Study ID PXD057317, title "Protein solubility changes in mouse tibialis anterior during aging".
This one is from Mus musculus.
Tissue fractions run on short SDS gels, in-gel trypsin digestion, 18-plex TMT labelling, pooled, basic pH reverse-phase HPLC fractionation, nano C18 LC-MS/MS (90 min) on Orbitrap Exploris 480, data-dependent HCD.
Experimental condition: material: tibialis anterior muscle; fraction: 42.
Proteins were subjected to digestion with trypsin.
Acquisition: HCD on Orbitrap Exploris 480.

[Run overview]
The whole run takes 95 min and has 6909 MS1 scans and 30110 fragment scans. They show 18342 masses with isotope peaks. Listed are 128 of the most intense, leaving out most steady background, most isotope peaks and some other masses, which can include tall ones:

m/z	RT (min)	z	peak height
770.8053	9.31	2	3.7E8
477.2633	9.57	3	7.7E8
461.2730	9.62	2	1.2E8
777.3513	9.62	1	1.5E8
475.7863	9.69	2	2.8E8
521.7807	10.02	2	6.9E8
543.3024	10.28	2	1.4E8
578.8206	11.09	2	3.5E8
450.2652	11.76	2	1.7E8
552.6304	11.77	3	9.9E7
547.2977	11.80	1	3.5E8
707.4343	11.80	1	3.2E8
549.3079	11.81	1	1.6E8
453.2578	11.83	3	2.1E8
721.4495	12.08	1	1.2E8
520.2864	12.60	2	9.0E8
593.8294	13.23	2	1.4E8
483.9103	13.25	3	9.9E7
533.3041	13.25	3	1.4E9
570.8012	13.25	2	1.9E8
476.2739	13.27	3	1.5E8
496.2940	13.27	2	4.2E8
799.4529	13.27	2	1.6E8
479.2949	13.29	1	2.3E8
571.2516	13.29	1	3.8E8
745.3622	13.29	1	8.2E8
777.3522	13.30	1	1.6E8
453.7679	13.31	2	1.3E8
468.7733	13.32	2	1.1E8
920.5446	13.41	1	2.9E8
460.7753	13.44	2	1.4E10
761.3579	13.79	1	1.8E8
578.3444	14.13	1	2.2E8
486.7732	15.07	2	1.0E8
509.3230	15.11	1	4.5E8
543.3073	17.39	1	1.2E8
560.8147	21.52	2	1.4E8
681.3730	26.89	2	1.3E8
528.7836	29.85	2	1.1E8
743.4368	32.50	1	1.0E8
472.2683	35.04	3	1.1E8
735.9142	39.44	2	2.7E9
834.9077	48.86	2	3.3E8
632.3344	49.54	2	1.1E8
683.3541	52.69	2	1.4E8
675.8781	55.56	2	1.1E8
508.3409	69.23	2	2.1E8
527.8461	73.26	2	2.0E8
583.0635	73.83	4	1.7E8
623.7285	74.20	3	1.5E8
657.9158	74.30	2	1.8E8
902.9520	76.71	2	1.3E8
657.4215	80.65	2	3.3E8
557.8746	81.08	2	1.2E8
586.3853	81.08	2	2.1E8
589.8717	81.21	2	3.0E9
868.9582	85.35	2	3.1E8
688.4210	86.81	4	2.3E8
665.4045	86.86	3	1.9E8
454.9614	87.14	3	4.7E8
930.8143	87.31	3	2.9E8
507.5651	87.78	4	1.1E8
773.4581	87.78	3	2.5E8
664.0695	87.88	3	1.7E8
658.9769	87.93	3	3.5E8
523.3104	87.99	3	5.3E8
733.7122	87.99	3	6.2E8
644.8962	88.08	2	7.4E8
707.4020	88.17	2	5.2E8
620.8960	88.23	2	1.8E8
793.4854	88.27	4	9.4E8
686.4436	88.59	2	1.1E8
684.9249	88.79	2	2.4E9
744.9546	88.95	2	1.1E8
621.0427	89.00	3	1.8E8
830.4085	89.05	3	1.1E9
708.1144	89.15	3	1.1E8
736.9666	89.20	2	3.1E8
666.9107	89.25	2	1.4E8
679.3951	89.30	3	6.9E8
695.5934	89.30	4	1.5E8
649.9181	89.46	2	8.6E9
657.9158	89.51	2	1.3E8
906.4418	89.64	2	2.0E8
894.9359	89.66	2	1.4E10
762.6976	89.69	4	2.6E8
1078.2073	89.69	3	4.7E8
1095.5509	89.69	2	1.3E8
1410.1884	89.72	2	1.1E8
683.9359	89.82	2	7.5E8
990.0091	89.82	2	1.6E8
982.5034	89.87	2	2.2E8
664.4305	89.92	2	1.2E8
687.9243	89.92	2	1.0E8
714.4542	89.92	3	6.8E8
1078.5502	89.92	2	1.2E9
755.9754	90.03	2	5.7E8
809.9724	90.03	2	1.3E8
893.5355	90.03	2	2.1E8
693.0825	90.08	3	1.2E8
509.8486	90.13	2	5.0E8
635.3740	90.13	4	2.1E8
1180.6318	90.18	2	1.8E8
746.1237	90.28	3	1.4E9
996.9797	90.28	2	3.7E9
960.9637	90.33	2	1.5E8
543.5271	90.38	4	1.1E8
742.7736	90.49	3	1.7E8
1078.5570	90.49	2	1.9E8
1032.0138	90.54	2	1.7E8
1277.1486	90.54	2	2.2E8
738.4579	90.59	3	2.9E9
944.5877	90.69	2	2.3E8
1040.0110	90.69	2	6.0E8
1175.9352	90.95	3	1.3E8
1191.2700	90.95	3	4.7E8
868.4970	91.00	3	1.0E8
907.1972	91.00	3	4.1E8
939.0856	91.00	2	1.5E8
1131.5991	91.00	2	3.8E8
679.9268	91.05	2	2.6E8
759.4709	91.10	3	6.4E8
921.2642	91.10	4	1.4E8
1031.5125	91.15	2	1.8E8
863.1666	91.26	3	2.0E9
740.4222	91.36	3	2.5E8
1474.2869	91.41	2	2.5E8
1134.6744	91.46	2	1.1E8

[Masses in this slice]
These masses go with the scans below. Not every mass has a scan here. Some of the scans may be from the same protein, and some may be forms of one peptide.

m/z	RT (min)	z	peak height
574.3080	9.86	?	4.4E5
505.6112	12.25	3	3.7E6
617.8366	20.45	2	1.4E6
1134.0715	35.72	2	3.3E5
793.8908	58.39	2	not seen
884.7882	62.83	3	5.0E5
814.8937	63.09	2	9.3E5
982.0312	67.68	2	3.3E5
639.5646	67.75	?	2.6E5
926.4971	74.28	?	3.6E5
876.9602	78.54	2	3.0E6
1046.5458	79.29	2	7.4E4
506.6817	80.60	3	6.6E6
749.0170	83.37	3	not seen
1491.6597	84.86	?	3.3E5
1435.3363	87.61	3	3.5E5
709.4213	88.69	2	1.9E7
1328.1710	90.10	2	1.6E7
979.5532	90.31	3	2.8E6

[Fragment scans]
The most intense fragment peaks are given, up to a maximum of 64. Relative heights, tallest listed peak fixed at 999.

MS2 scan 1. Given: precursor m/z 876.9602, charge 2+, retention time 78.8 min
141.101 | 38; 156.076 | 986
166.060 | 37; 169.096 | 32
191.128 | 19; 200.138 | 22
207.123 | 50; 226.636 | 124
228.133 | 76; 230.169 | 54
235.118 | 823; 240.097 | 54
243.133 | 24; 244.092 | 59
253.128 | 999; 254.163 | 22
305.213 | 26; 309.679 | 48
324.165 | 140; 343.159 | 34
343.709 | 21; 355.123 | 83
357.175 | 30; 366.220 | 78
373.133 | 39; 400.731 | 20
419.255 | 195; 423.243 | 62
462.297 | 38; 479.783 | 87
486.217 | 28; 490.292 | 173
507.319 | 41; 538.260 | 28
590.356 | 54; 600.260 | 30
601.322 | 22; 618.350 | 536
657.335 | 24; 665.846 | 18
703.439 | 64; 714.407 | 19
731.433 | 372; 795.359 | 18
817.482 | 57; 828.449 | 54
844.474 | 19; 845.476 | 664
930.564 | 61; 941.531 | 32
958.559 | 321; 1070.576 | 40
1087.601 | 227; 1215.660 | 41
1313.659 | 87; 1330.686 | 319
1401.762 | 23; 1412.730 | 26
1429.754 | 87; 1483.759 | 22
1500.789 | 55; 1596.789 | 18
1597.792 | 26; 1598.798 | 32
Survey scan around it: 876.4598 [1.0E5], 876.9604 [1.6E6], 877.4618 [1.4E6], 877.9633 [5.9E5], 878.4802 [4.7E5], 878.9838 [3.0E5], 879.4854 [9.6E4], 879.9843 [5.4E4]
Leading candidate: [+304.2071]-NAQLNIEQDVAPH
Est. probability: 99%
Not ruled out: none
Assignments:
  253.128 y2
  156.076 y1
  235.118 y2-H2O
  845.476 b5
  618.350 b3
  731.433 b4
  958.559 b6
  1330.686 b9
  1087.601 b7
  419.255 b1
  490.292 b2
  324.165 y3
  1429.754 b10
  1313.659 b9-NH3
  355.123 int(EQD-H2O)
  228.133 int(LN)
  703.439 a4
  930.564 a6
  244.092 int(QD)
  817.482 a5
  1500.789 b11
  590.356 a3
  828.449 b5-NH3
  1215.660 b8
  1070.576 b7-NH3
  373.133 int(EQD)
  462.297 a2
  141.101 int(AP-CO)
  343.159 int(QDV)
  941.531 b6-NH3
  169.096 int(AP)
  357.175 int(NIE)
  538.260 y5
  486.217 int(IEQD)
  1412.730 b10-NH3
  305.213 cleaved tag
  243.133 int(IE)
  1401.762 a10
  200.138 int(LN-CO)
  1483.759 b11-NH3
  601.322 b3-NH3
  714.407 b4-NH3
  795.359 y7

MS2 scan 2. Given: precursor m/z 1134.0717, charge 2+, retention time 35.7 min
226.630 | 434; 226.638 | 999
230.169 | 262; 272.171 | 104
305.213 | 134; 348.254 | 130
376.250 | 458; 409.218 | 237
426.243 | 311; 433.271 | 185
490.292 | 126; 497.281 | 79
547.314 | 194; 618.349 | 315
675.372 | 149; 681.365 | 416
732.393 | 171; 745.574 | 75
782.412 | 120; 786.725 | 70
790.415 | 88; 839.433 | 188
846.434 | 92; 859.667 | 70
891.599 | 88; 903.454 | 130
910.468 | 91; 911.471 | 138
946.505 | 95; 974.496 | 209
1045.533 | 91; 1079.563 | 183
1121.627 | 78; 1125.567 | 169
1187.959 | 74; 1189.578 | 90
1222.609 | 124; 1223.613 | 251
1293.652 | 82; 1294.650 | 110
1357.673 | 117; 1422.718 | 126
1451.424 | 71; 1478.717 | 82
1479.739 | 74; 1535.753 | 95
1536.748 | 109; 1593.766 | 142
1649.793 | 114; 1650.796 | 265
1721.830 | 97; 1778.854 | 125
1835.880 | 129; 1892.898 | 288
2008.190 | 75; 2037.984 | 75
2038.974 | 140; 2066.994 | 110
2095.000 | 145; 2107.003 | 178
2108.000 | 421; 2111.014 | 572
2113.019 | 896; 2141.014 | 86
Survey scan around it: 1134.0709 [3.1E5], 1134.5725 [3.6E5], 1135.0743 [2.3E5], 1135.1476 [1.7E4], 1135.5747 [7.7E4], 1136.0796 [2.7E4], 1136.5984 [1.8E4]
Leading candidate: [+304.2071]-AGGGAGGGGGAASGPAAGTPSAPGPR
Est. probability: 99%
Not ruled out: none
Assignments:
  376.250 b1
  681.365 y7
  618.349 b5
  426.243 y4
  409.218 y4-NH3
  974.496 b11
  547.314 b4
  839.433 y9
  433.271 b2
  732.393 b7
  1125.567 precursor-NH3++
  675.372 b6
  305.213 cleaved tag
  348.254 a1
  903.454 b10
  490.292 b3
  1222.609 y14
  782.412 y8
  1357.673 b16
  1649.793 y21
  1294.650 y15 iso1
  1536.748 y19 iso1
  272.171 y2
  946.505 a11
  1535.753 y19
  846.434 b9
  910.468 y10
  1045.533 b12
  1189.578 b14
  1293.652 y15
  1478.717 y18
  497.281 y5
  1479.739 y18 iso1

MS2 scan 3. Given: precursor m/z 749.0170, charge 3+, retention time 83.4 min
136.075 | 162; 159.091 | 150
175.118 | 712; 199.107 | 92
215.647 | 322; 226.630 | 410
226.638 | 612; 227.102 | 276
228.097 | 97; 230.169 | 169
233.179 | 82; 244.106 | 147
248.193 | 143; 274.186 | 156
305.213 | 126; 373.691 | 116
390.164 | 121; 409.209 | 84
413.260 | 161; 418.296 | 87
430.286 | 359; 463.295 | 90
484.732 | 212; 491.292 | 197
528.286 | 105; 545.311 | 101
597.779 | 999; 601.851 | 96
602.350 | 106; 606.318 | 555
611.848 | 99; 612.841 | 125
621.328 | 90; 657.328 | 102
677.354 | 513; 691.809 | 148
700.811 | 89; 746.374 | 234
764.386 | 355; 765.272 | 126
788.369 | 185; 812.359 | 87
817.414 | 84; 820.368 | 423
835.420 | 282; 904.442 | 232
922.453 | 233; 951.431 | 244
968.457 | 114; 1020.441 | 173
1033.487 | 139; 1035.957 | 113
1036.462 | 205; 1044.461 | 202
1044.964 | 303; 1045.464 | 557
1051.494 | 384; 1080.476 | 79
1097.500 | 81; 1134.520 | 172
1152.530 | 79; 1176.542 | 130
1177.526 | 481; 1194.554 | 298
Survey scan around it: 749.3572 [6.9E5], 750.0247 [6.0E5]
Leading candidate: [+304.2071]-WDASASEPEYMEDVRR
Est. probability: 99%
Not ruled out: none
Assignments:
  597.779 y9++
  175.118 y1
  606.318 b2
  677.354 b3
  1177.526 y9-NH3
  820.368 y14++
  1051.494 b7
  430.286 y3
  764.386 b4
  215.647 y3++
  1194.554 y9
  835.420 b5
  227.102 int(EP)
  951.431 y7-NH3
  746.374 b4-H2O
  922.453 b6
  904.442 b6-H2O
  484.732 y7++
  491.292 b1
  788.369 y6-NH3
  136.075 immonium Y
  413.260 y3-NH3
  159.091 immonium W
  1033.487 b7-H2O
  1176.542 y9-H2O
  305.213 cleaved tag
  765.272 int(PEYMED)
  390.164 int(PEY)
  968.457 y7
  528.286 y4-NH3
  657.328 y5-NH3
  545.311 y4
  199.107 int(EP-CO)
  463.295 a1
  817.414 b5-H2O
  1097.500 y8
  1080.476 y8-NH3

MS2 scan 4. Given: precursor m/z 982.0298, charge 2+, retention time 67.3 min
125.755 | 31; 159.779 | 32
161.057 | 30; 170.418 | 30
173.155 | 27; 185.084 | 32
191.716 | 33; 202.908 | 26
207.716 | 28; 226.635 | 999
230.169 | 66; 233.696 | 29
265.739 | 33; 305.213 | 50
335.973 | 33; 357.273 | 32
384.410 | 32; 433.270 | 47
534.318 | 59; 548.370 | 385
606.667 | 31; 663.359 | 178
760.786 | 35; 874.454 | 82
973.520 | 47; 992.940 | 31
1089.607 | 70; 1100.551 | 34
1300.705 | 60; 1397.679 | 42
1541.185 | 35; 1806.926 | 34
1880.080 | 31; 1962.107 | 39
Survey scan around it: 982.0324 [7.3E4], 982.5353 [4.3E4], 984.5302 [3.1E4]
Leading candidate: [+304.2071]-QTEPNPEDSLPK[+304.2071]
Est. probability: 99%
Not ruled out: none
Assignments:
  548.370 y2
  663.359 b3
  874.454 b5
  1089.607 y7
  1300.705 y9
  534.318 b2
  305.213 cleaved tag
  433.270 b1
  973.520 precursor-NH3++
  1397.679 b10-H2O
  1100.551 b7

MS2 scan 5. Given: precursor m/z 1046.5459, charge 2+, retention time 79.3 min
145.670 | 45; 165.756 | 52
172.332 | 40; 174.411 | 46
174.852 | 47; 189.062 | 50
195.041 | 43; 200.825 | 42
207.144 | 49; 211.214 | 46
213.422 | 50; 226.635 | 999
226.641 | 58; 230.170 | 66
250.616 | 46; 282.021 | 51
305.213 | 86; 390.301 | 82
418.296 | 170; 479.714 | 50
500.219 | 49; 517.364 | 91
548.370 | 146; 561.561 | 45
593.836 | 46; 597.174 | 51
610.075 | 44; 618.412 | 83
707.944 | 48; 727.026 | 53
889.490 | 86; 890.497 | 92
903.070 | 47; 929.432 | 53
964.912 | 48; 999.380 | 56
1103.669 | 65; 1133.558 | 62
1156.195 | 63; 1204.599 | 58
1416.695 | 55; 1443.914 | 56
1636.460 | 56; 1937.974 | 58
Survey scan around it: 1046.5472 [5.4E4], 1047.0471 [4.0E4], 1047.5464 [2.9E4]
Leading candidate: [+304.2071]-LVTPEDDEPDEPK[+304.2071]
Est. probability: 90%
Not ruled out: none
Assignments:
  418.296 b1
  548.370 y2
  890.497 y5 iso1
  517.364 b2
  305.213 cleaved tag
  889.490 y5
  618.412 b3
  390.301 a1
  1133.558 y7

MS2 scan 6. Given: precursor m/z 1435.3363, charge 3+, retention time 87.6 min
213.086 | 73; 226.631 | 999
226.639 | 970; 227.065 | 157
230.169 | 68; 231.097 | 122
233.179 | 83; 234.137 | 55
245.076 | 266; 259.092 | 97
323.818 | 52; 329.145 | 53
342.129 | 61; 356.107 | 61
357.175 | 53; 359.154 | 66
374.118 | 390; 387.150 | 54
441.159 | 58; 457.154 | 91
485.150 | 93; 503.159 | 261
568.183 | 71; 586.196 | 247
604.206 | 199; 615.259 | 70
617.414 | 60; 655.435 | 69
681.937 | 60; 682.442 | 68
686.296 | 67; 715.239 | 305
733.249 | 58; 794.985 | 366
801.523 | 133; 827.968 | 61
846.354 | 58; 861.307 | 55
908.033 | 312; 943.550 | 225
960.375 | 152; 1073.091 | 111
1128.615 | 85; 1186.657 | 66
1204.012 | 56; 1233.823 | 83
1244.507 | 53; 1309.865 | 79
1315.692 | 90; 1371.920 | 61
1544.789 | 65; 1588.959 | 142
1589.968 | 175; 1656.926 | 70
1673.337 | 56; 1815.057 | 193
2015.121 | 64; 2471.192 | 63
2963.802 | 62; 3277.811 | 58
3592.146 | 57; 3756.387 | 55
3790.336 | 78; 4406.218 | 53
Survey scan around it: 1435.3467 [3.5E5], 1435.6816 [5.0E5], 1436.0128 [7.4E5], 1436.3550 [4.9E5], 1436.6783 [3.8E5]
Leading candidate: [+42.0106]-SDEETEQVEEEAQEEEVQEEAPEPEEK[+304.2071]PRPK[+304.2071]
Est. probability: 90%
Not ruled out: none
Assignments:
  374.118 b3
  794.985 y8++
  908.033 y10++
  715.239 b6-H2O
  245.076 b2
  503.159 b4
  586.196 b5-H2O
  943.550 y11++
  604.206 b5
  1815.057 y10
  1589.968 y8 iso1
  227.065 b2-H2O
  960.375 b8
  1588.959 y8
  801.523 y4
  231.097 int(ET)
  259.092 int(EE)
  485.150 b4-H2O
  1233.823 y5
  213.086 int(ET-H2O)
  682.442 y6++ iso1
  359.154 int(TEQ)
  2015.121 y12
  356.107 b3-H2O
  681.937 y6++
  617.414 y5++
  733.249 b6
  861.307 b7
  387.150 int(QEE)
  357.175 int(EQV)
  329.145 int(EAQ)

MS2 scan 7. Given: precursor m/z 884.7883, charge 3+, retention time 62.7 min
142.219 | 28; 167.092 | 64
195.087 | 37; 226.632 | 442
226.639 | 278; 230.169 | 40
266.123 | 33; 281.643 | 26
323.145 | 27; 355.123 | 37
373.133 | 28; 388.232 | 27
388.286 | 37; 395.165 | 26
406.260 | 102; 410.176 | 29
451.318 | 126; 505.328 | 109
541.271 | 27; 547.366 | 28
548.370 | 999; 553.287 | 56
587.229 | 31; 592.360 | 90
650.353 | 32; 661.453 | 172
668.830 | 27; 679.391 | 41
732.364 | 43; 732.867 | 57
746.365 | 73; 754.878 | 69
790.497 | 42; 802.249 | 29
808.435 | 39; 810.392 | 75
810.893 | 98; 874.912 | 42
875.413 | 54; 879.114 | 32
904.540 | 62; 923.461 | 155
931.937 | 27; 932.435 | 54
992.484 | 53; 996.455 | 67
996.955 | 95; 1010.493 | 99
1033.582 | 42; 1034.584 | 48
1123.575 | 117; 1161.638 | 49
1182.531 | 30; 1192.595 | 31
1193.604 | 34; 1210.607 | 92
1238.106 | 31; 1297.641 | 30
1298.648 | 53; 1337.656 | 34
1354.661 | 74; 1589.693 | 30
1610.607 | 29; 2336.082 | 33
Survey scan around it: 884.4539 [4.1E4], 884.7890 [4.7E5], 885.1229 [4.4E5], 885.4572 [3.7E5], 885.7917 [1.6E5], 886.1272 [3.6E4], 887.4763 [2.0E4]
Leading candidate: [+304.2071]-TVSSEDSLSSGHQENELPK[+304.2071]
Est. probability: 99%
Not ruled out: none
Assignments:
  548.370 y2
  661.453 y3
  923.461 b6
  451.318 y1
  1123.575 b8
  505.328 b2
  406.260 b1
  1010.493 b7
  810.893 b13++ iso1
  996.955 b16++ iso1
  1210.607 b9
  592.360 b3
  810.392 b13++
  1354.661 b11
  746.365 b12++
  996.455 b16++
  167.092 int(GH-CO)
  904.540 y5
  932.435 b15++ iso1
  875.413 b14++ iso1
  992.484 b7-H2O
  1161.638 y7
  1034.584 y6 iso1
  1033.582 y6
  874.912 b14++
  790.497 y4
  679.391 b4
  808.435 b5
  355.123 int(ENE-H2O)
  195.087 int(GH)
  1193.604 b9-H2O iso1
  266.123 int(HQ)
  879.114 precursor-NH3+++
  1192.595 b9-H2O
  1297.641 b10
  410.176 int(SGHQ)
  373.133 int(ENE)
  323.145 int(GHQ)
  931.937 b15++
  395.165 int(HQE)

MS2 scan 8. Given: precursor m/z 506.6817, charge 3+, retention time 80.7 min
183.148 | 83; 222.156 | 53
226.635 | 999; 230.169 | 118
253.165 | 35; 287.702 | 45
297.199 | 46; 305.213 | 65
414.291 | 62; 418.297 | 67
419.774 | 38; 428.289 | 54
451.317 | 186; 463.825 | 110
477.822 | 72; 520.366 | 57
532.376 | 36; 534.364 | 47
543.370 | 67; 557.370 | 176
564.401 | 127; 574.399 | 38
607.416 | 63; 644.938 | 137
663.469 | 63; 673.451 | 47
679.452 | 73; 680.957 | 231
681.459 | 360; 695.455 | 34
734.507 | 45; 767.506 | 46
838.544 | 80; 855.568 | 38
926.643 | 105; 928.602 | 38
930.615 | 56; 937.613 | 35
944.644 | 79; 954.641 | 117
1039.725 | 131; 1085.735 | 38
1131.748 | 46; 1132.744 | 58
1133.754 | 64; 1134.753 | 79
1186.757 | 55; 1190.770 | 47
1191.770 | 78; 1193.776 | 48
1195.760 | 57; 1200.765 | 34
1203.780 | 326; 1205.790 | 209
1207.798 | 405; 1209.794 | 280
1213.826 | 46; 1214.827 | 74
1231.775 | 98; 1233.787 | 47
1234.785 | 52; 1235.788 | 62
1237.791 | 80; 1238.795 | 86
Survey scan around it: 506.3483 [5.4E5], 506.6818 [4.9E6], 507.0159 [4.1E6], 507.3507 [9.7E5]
Leading candidate: [+304.2071]-LRPIAVIK[+304.2071]
Est. probability: 99%
Not ruled out: none
Assignments:
  451.317 y1
  557.370 b2-NH3
  564.401 y2
  954.641 b6
  926.643 a6
  838.544 b5-NH3
  944.644 y6
  477.822 b6++
  418.297 b1
  305.213 cleaved tag
  663.469 y3
  428.289 b5++
  534.364 b7++
  767.506 b4-NH3
  734.507 y4
  287.702 b2++
  855.568 b5
  419.774 b5-NH3++
  574.399 b2
  937.613 b6-NH3

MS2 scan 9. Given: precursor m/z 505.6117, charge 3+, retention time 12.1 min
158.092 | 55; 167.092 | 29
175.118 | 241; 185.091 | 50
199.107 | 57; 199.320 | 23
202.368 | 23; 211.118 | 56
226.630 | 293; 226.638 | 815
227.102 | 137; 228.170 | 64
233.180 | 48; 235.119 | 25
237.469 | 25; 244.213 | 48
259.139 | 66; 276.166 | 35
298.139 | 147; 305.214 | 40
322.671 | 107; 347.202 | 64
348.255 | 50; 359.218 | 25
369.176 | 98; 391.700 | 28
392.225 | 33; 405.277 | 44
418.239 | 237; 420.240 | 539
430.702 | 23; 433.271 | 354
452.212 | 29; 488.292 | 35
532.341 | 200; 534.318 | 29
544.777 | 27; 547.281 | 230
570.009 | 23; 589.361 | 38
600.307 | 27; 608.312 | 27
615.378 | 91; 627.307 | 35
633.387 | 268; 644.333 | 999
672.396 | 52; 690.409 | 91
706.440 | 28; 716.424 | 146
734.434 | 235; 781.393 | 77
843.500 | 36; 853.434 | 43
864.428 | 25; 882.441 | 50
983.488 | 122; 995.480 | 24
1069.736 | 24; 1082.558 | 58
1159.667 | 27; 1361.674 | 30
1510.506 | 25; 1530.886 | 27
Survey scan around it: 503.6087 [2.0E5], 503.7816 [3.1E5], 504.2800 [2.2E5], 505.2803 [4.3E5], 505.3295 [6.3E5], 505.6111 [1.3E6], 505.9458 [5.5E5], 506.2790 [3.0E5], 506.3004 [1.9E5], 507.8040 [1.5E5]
Leading candidate: [+304.2071]-QVTTHPEAATR
Est. probability: 99%
Not ruled out: none
Assignments:
  644.333 y6
  433.271 b1
  633.387 b3
  175.118 y1
  418.239 y4
  734.434 b4
  547.281 y5
  532.341 b2
  298.139 int(PEA)
  716.424 b4-H2O
  227.102 int(PE)
  983.488 y9
  322.671 y6++
  369.176 int(PEAA)
  615.378 b3-H2O
  781.393 y7
  259.139 y2-NH3
  347.202 y3
  1082.558 y10
  199.107 int(PE-CO)
  158.092 y1-NH3
  882.441 y8
  405.277 a1
  305.214 cleaved tag
  276.166 y2
  627.307 y6-NH3
  706.440 a4
  235.119 int(HP)
  864.428 y8-H2O

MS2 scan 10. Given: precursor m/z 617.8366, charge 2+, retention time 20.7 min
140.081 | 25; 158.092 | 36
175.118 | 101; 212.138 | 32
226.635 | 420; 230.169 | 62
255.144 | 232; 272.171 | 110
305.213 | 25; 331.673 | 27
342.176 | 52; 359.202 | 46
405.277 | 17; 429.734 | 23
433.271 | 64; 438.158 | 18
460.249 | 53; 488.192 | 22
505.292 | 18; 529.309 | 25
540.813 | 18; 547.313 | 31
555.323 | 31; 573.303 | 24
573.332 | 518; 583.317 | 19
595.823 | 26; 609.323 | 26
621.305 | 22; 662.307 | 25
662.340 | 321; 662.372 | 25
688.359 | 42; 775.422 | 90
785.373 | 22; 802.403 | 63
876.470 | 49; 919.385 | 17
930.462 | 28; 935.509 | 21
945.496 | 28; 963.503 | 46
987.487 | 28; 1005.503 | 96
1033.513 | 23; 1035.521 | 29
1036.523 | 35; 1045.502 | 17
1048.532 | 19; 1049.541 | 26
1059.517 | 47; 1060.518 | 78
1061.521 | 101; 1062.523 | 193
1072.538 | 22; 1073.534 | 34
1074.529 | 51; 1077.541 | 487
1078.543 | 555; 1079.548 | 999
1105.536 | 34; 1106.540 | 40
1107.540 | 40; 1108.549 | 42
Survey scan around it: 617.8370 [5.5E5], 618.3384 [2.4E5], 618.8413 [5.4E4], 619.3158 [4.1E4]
Leading candidate: [+304.2071]-QNDLTSPR
Est. probability: 99%
Not ruled out: none
Assignments:
  573.332 y5
  662.340 b3
  255.144 y2-NH3
  272.171 y2
  175.118 y1
  775.422 b4
  433.271 b1
  802.403 y7
  460.249 y4
  342.176 y3-NH3
  876.470 b5
  359.202 y3
  963.503 b6
  688.359 y6
  158.092 y1-NH3
  555.323 y5-H2O
  547.313 b2
  945.496 b6-H2O
  609.323 precursor-NH3++
  305.213 cleaved tag
  785.373 y7-NH3
  935.509 a6
  405.277 a1

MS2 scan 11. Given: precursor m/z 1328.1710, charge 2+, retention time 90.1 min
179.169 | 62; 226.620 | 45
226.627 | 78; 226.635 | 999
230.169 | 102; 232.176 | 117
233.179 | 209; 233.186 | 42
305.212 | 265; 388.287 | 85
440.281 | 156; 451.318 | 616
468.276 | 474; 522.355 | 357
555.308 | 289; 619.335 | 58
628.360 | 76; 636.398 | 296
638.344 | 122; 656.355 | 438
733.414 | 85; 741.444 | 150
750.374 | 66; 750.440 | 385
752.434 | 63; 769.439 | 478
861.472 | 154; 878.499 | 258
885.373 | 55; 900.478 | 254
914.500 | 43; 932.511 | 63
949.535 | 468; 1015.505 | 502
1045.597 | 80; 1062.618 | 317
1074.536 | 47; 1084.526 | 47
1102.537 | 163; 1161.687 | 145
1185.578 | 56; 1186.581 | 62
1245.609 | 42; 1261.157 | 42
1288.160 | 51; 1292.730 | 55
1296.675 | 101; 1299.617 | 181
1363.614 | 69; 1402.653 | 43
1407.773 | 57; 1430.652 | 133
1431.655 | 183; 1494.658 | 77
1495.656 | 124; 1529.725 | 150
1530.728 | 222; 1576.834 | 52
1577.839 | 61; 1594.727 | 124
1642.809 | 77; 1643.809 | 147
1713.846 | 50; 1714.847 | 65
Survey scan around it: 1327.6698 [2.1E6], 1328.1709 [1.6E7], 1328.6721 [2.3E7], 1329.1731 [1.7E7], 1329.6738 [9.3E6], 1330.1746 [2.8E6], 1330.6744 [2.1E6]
Leading candidate: [+304.2071]-YSTLMDSM[+15.9949]NMVLAQNNAK[+304.2071]
Est. probability: 98%
Not ruled out: none
Assignments:
  451.318 y1
  1015.505 b6
  769.439 b4
  468.276 b1
  949.535 y6
  656.355 b3
  750.440 y4
  522.355 y2
  1062.618 y7
  636.398 y3
  555.308 b2
  305.212 cleaved tag
  878.499 y5
  900.478 b5
  1530.728 b11-CH4SO iso1
  1431.655 b10-CH4SO iso1
  1299.617 b9-CH4SO
  1102.537 b7
  440.281 a1
  861.472 y5-NH3
  1529.725 b11-CH4SO
  741.444 a4
  1643.809 b12-CH4SO iso1
  1161.687 y8
  1430.652 b10-CH4SO
  1495.656 b10 iso1
  638.344 b3-H2O
  733.414 y4-NH3
  1045.597 y7-NH3
  1494.658 b10
  1642.809 b12-CH4SO
  628.360 a3
  1363.614 b9
  1714.847 b13-CH4SO iso1
  932.511 y6-NH3
  1186.581 b8-CH4SO iso1
  1577.839 y12-CH4SO iso1
  1185.578 b8-CH4SO
  1292.730 y9
  1576.834 y12-CH4SO
  1713.846 b13-CH4SO
  1084.526 b7-H2O
  1074.536 a7

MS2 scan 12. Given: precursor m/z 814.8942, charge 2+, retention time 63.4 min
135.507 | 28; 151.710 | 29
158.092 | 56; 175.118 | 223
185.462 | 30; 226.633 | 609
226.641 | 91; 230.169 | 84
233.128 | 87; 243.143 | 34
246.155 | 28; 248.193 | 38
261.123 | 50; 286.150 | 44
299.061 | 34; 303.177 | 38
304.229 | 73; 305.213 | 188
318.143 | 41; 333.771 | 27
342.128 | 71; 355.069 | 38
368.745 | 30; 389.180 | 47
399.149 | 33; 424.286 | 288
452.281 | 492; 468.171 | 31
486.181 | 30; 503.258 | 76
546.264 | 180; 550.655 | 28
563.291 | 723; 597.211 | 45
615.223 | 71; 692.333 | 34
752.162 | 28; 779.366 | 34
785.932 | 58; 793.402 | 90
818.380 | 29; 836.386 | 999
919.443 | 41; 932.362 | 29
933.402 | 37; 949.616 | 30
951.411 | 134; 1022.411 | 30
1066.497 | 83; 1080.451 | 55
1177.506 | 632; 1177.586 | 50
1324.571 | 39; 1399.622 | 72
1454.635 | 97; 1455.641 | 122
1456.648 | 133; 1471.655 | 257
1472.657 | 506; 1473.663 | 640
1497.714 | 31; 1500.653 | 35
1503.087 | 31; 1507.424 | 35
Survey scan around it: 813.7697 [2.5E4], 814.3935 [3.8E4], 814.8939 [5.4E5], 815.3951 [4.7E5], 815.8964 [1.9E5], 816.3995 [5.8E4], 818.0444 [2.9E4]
Leading candidate: [+304.2071]-FPEDGSEPYGAR
Est. probability: 99%
Not ruled out: none
Assignments:
  836.386 y8
  563.291 y5
  1177.506 y11
  452.281 b1
  424.286 a1
  175.118 y1
  305.213 cleaved tag
  546.264 y5-NH3
  951.411 y9
  793.402 b4
  233.128 int(PY-CO)
  1066.497 b7
  342.128 int(PED)
  615.223 int(PEDGSE)
  158.092 y1-NH3
  1080.451 y10
  261.123 int(PY)
  389.180 int(PYGA)
  286.150 y3-NH3
  318.143 int(PYG)
  919.443 b6-H2O
  303.177 y3
  933.402 y9-H2O
  692.333 y6
  779.366 y7
  399.149 int(PEDG)
  486.181 int(PEDGS)
  818.380 y8-H2O
  246.155 y2

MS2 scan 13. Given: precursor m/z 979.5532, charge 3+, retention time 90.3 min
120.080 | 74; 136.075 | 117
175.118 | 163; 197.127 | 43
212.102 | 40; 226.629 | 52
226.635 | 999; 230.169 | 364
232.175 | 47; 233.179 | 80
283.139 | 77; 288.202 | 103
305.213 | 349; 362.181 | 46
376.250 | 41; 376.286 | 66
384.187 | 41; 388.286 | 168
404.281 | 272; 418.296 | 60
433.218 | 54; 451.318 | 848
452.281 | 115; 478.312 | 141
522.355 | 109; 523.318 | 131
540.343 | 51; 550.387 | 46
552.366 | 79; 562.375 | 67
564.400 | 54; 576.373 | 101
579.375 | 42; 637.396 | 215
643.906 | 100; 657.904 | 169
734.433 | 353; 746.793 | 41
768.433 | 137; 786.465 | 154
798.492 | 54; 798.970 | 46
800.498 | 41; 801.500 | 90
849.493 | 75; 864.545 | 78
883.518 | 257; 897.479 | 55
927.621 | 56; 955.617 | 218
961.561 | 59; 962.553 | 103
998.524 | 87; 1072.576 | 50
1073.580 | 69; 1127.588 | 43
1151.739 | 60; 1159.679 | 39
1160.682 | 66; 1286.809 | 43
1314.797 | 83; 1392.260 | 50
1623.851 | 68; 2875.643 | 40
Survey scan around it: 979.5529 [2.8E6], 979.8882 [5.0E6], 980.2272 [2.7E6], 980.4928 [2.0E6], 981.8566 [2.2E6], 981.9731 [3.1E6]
Leading candidate: [+304.2071]-FAK[+304.2071]PVYPGQTLQTEMWK[+304.2071]
Est. probability: 99%
Not ruled out: none
Assignments:
  451.318 y1
  305.213 cleaved tag
  955.617 b3
  637.396 y2
  657.904 b6++
  478.312 b3++
  768.433 y3
  523.318 b2
  136.075 immonium Y
  452.281 b1
  576.373 b5++
  998.524 y5
  1314.797 b6
  283.139 int(PGQ)
  849.493 b10++
  120.080 immonium F
  1151.739 b5
  927.621 a3
  897.479 y4
  798.970 b9++
  1286.809 a6
  384.187 int(PGQT)

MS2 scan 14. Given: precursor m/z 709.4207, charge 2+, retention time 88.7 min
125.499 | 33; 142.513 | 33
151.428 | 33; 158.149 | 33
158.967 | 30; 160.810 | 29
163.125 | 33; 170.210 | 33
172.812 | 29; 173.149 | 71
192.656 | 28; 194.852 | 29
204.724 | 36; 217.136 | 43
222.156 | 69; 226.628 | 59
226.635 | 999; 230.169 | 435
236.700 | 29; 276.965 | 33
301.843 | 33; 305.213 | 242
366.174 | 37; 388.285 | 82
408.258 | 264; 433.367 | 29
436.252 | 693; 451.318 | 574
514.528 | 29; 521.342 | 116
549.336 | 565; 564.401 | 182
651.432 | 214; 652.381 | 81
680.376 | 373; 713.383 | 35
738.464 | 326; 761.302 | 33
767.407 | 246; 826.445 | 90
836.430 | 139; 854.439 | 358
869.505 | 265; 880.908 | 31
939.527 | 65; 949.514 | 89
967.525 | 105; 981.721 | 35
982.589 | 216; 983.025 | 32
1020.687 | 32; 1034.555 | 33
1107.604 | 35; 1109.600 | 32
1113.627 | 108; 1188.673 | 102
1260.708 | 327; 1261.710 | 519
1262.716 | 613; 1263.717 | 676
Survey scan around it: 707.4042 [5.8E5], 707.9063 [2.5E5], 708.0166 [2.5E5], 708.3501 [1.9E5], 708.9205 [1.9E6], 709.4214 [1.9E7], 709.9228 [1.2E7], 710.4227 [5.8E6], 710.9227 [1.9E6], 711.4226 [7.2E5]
Leading candidate: [+304.2071]-MLMSSIK[+304.2071]
Est. probability: 99%
Not ruled out: none
Assignments:
  436.252 b1
  451.318 y1
  549.336 b2
  680.376 b3
  854.439 b5
  738.464 y4
  869.505 y5
  408.258 a1
  767.407 b4
  305.213 cleaved tag
  982.589 y6
  651.432 y3
  564.401 y2
  836.430 b5-H2O
  521.342 a2
  967.525 b6
  826.445 a5
  949.514 b6-H2O
  652.381 a3
  939.527 a6

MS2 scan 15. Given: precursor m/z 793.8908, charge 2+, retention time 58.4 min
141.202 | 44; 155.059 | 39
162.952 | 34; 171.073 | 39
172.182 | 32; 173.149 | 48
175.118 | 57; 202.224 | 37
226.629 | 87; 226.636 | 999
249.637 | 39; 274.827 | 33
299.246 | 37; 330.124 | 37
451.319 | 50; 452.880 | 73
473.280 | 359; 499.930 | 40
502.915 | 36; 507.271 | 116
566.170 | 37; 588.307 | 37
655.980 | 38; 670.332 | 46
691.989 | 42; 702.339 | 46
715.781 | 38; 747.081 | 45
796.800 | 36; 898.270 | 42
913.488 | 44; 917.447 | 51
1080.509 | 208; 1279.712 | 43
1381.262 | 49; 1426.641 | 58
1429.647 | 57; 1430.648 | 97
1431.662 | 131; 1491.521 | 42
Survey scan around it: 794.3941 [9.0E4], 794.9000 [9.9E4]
Leading candidate: [+304.2071]-SDYPMTDGQLR
Est. probability: 90%
Not ruled out: none
Assignments:
  473.280 y4
  1080.509 y9
  507.271 b2
  175.118 y1
  917.447 y8
  670.332 b3
  588.307 y5

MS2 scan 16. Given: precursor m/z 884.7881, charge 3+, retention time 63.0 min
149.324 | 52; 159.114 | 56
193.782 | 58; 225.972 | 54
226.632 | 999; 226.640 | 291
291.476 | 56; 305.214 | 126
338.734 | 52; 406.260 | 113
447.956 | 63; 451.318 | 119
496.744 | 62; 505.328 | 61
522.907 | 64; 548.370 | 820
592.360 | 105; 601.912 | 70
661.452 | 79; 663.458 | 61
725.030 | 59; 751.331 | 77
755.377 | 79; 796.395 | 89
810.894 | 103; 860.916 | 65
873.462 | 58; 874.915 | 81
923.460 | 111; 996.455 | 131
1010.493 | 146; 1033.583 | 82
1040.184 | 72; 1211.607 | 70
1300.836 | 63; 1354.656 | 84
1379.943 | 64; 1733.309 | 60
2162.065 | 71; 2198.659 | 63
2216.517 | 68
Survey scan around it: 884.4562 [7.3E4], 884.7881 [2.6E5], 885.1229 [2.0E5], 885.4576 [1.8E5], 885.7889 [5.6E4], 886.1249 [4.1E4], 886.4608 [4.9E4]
The same precursor as scan 7 and at about the same time. Recurring here: that scan's b7, b11, b14++, b16++, y1, y2, y3 and y6.
Leading candidate: [+304.2071]-TVSSEDSLSSGHQENELPK[+304.2071]
Est. probability: 99%
Not ruled out: none
Assignments:
  548.370 y2
  1010.493 b7
  996.455 b16++
  305.214 cleaved tag
  451.318 y1
  406.260 b1
  923.460 b6
  592.360 b3
  1354.656 b11
  1033.583 y6
  874.915 b14++
  661.452 y3
  505.328 b2

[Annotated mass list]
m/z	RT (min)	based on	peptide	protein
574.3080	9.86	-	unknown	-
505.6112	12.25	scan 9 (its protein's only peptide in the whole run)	[+304.2071]-QVTTHPEAATR	Xirp2 (rests on one peptide)
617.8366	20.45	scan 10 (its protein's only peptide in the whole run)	[+304.2071]-QNDLTSPR	Afg1l (rests on one peptide)
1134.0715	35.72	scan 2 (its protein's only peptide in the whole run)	[+304.2071]-AGGGAGGGGGAASGPAAGTPSAPGPR	Ybx2 (rests on one peptide)
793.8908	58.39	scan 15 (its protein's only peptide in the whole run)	[+304.2071]-SDYPMTDGQLR	Ubtd1 (or a close relative) (rests on one peptide)
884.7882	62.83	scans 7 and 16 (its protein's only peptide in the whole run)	[+304.2071]-TVSSEDSLSSGHQENELPK[+304.2071]	CEFIP (rests on one peptide)
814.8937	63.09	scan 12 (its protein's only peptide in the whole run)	[+304.2071]-FPEDGSEPYGAR	Fbp2 (rests on one peptide)
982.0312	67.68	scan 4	[+304.2071]-QTEPNPEDSLPK[+304.2071]	Vac14
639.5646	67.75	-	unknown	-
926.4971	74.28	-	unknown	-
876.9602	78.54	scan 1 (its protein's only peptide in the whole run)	[+304.2071]-NAQLNIEQDVAPH	Nampt (rests on one peptide)
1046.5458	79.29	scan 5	[+304.2071]-LVTPEDDEPDEPK[+304.2071]	Vac14
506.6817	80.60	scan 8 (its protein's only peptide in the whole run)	[+304.2071]-LRPIAVIK[+304.2071]	Rtcb (rests on one peptide)
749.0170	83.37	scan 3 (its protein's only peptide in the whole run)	[+304.2071]-WDASASEPEYMEDVRR	Mfn1 (rests on one peptide)
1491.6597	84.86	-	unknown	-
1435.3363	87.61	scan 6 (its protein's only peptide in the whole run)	[+42.0106]-SDEETEQVEEEAQEEEVQEEAPEPEEK[+304.2071]PRPK[+304.2071]	Tnnt3 (rests on one peptide)
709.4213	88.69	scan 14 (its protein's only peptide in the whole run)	[+304.2071]-MLMSSIK[+304.2071]	Impa1 (rests on one peptide)
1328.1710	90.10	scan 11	[+304.2071]-YSTLMDSM[+15.9949]NMVLAQNNAK[+304.2071]	Neb
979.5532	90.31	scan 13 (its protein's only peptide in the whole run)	[+304.2071]-FAK[+304.2071]PVYPGQTLQTEMWK[+304.2071]	Hsd17b4 (rests on one peptide)

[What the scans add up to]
- Scans 4 and 5: 2 peptides of Protein VAC14 homolog (Vac14, Q80WQ2). These scans cover residues 331-343 and 349-360 of its 782 residues.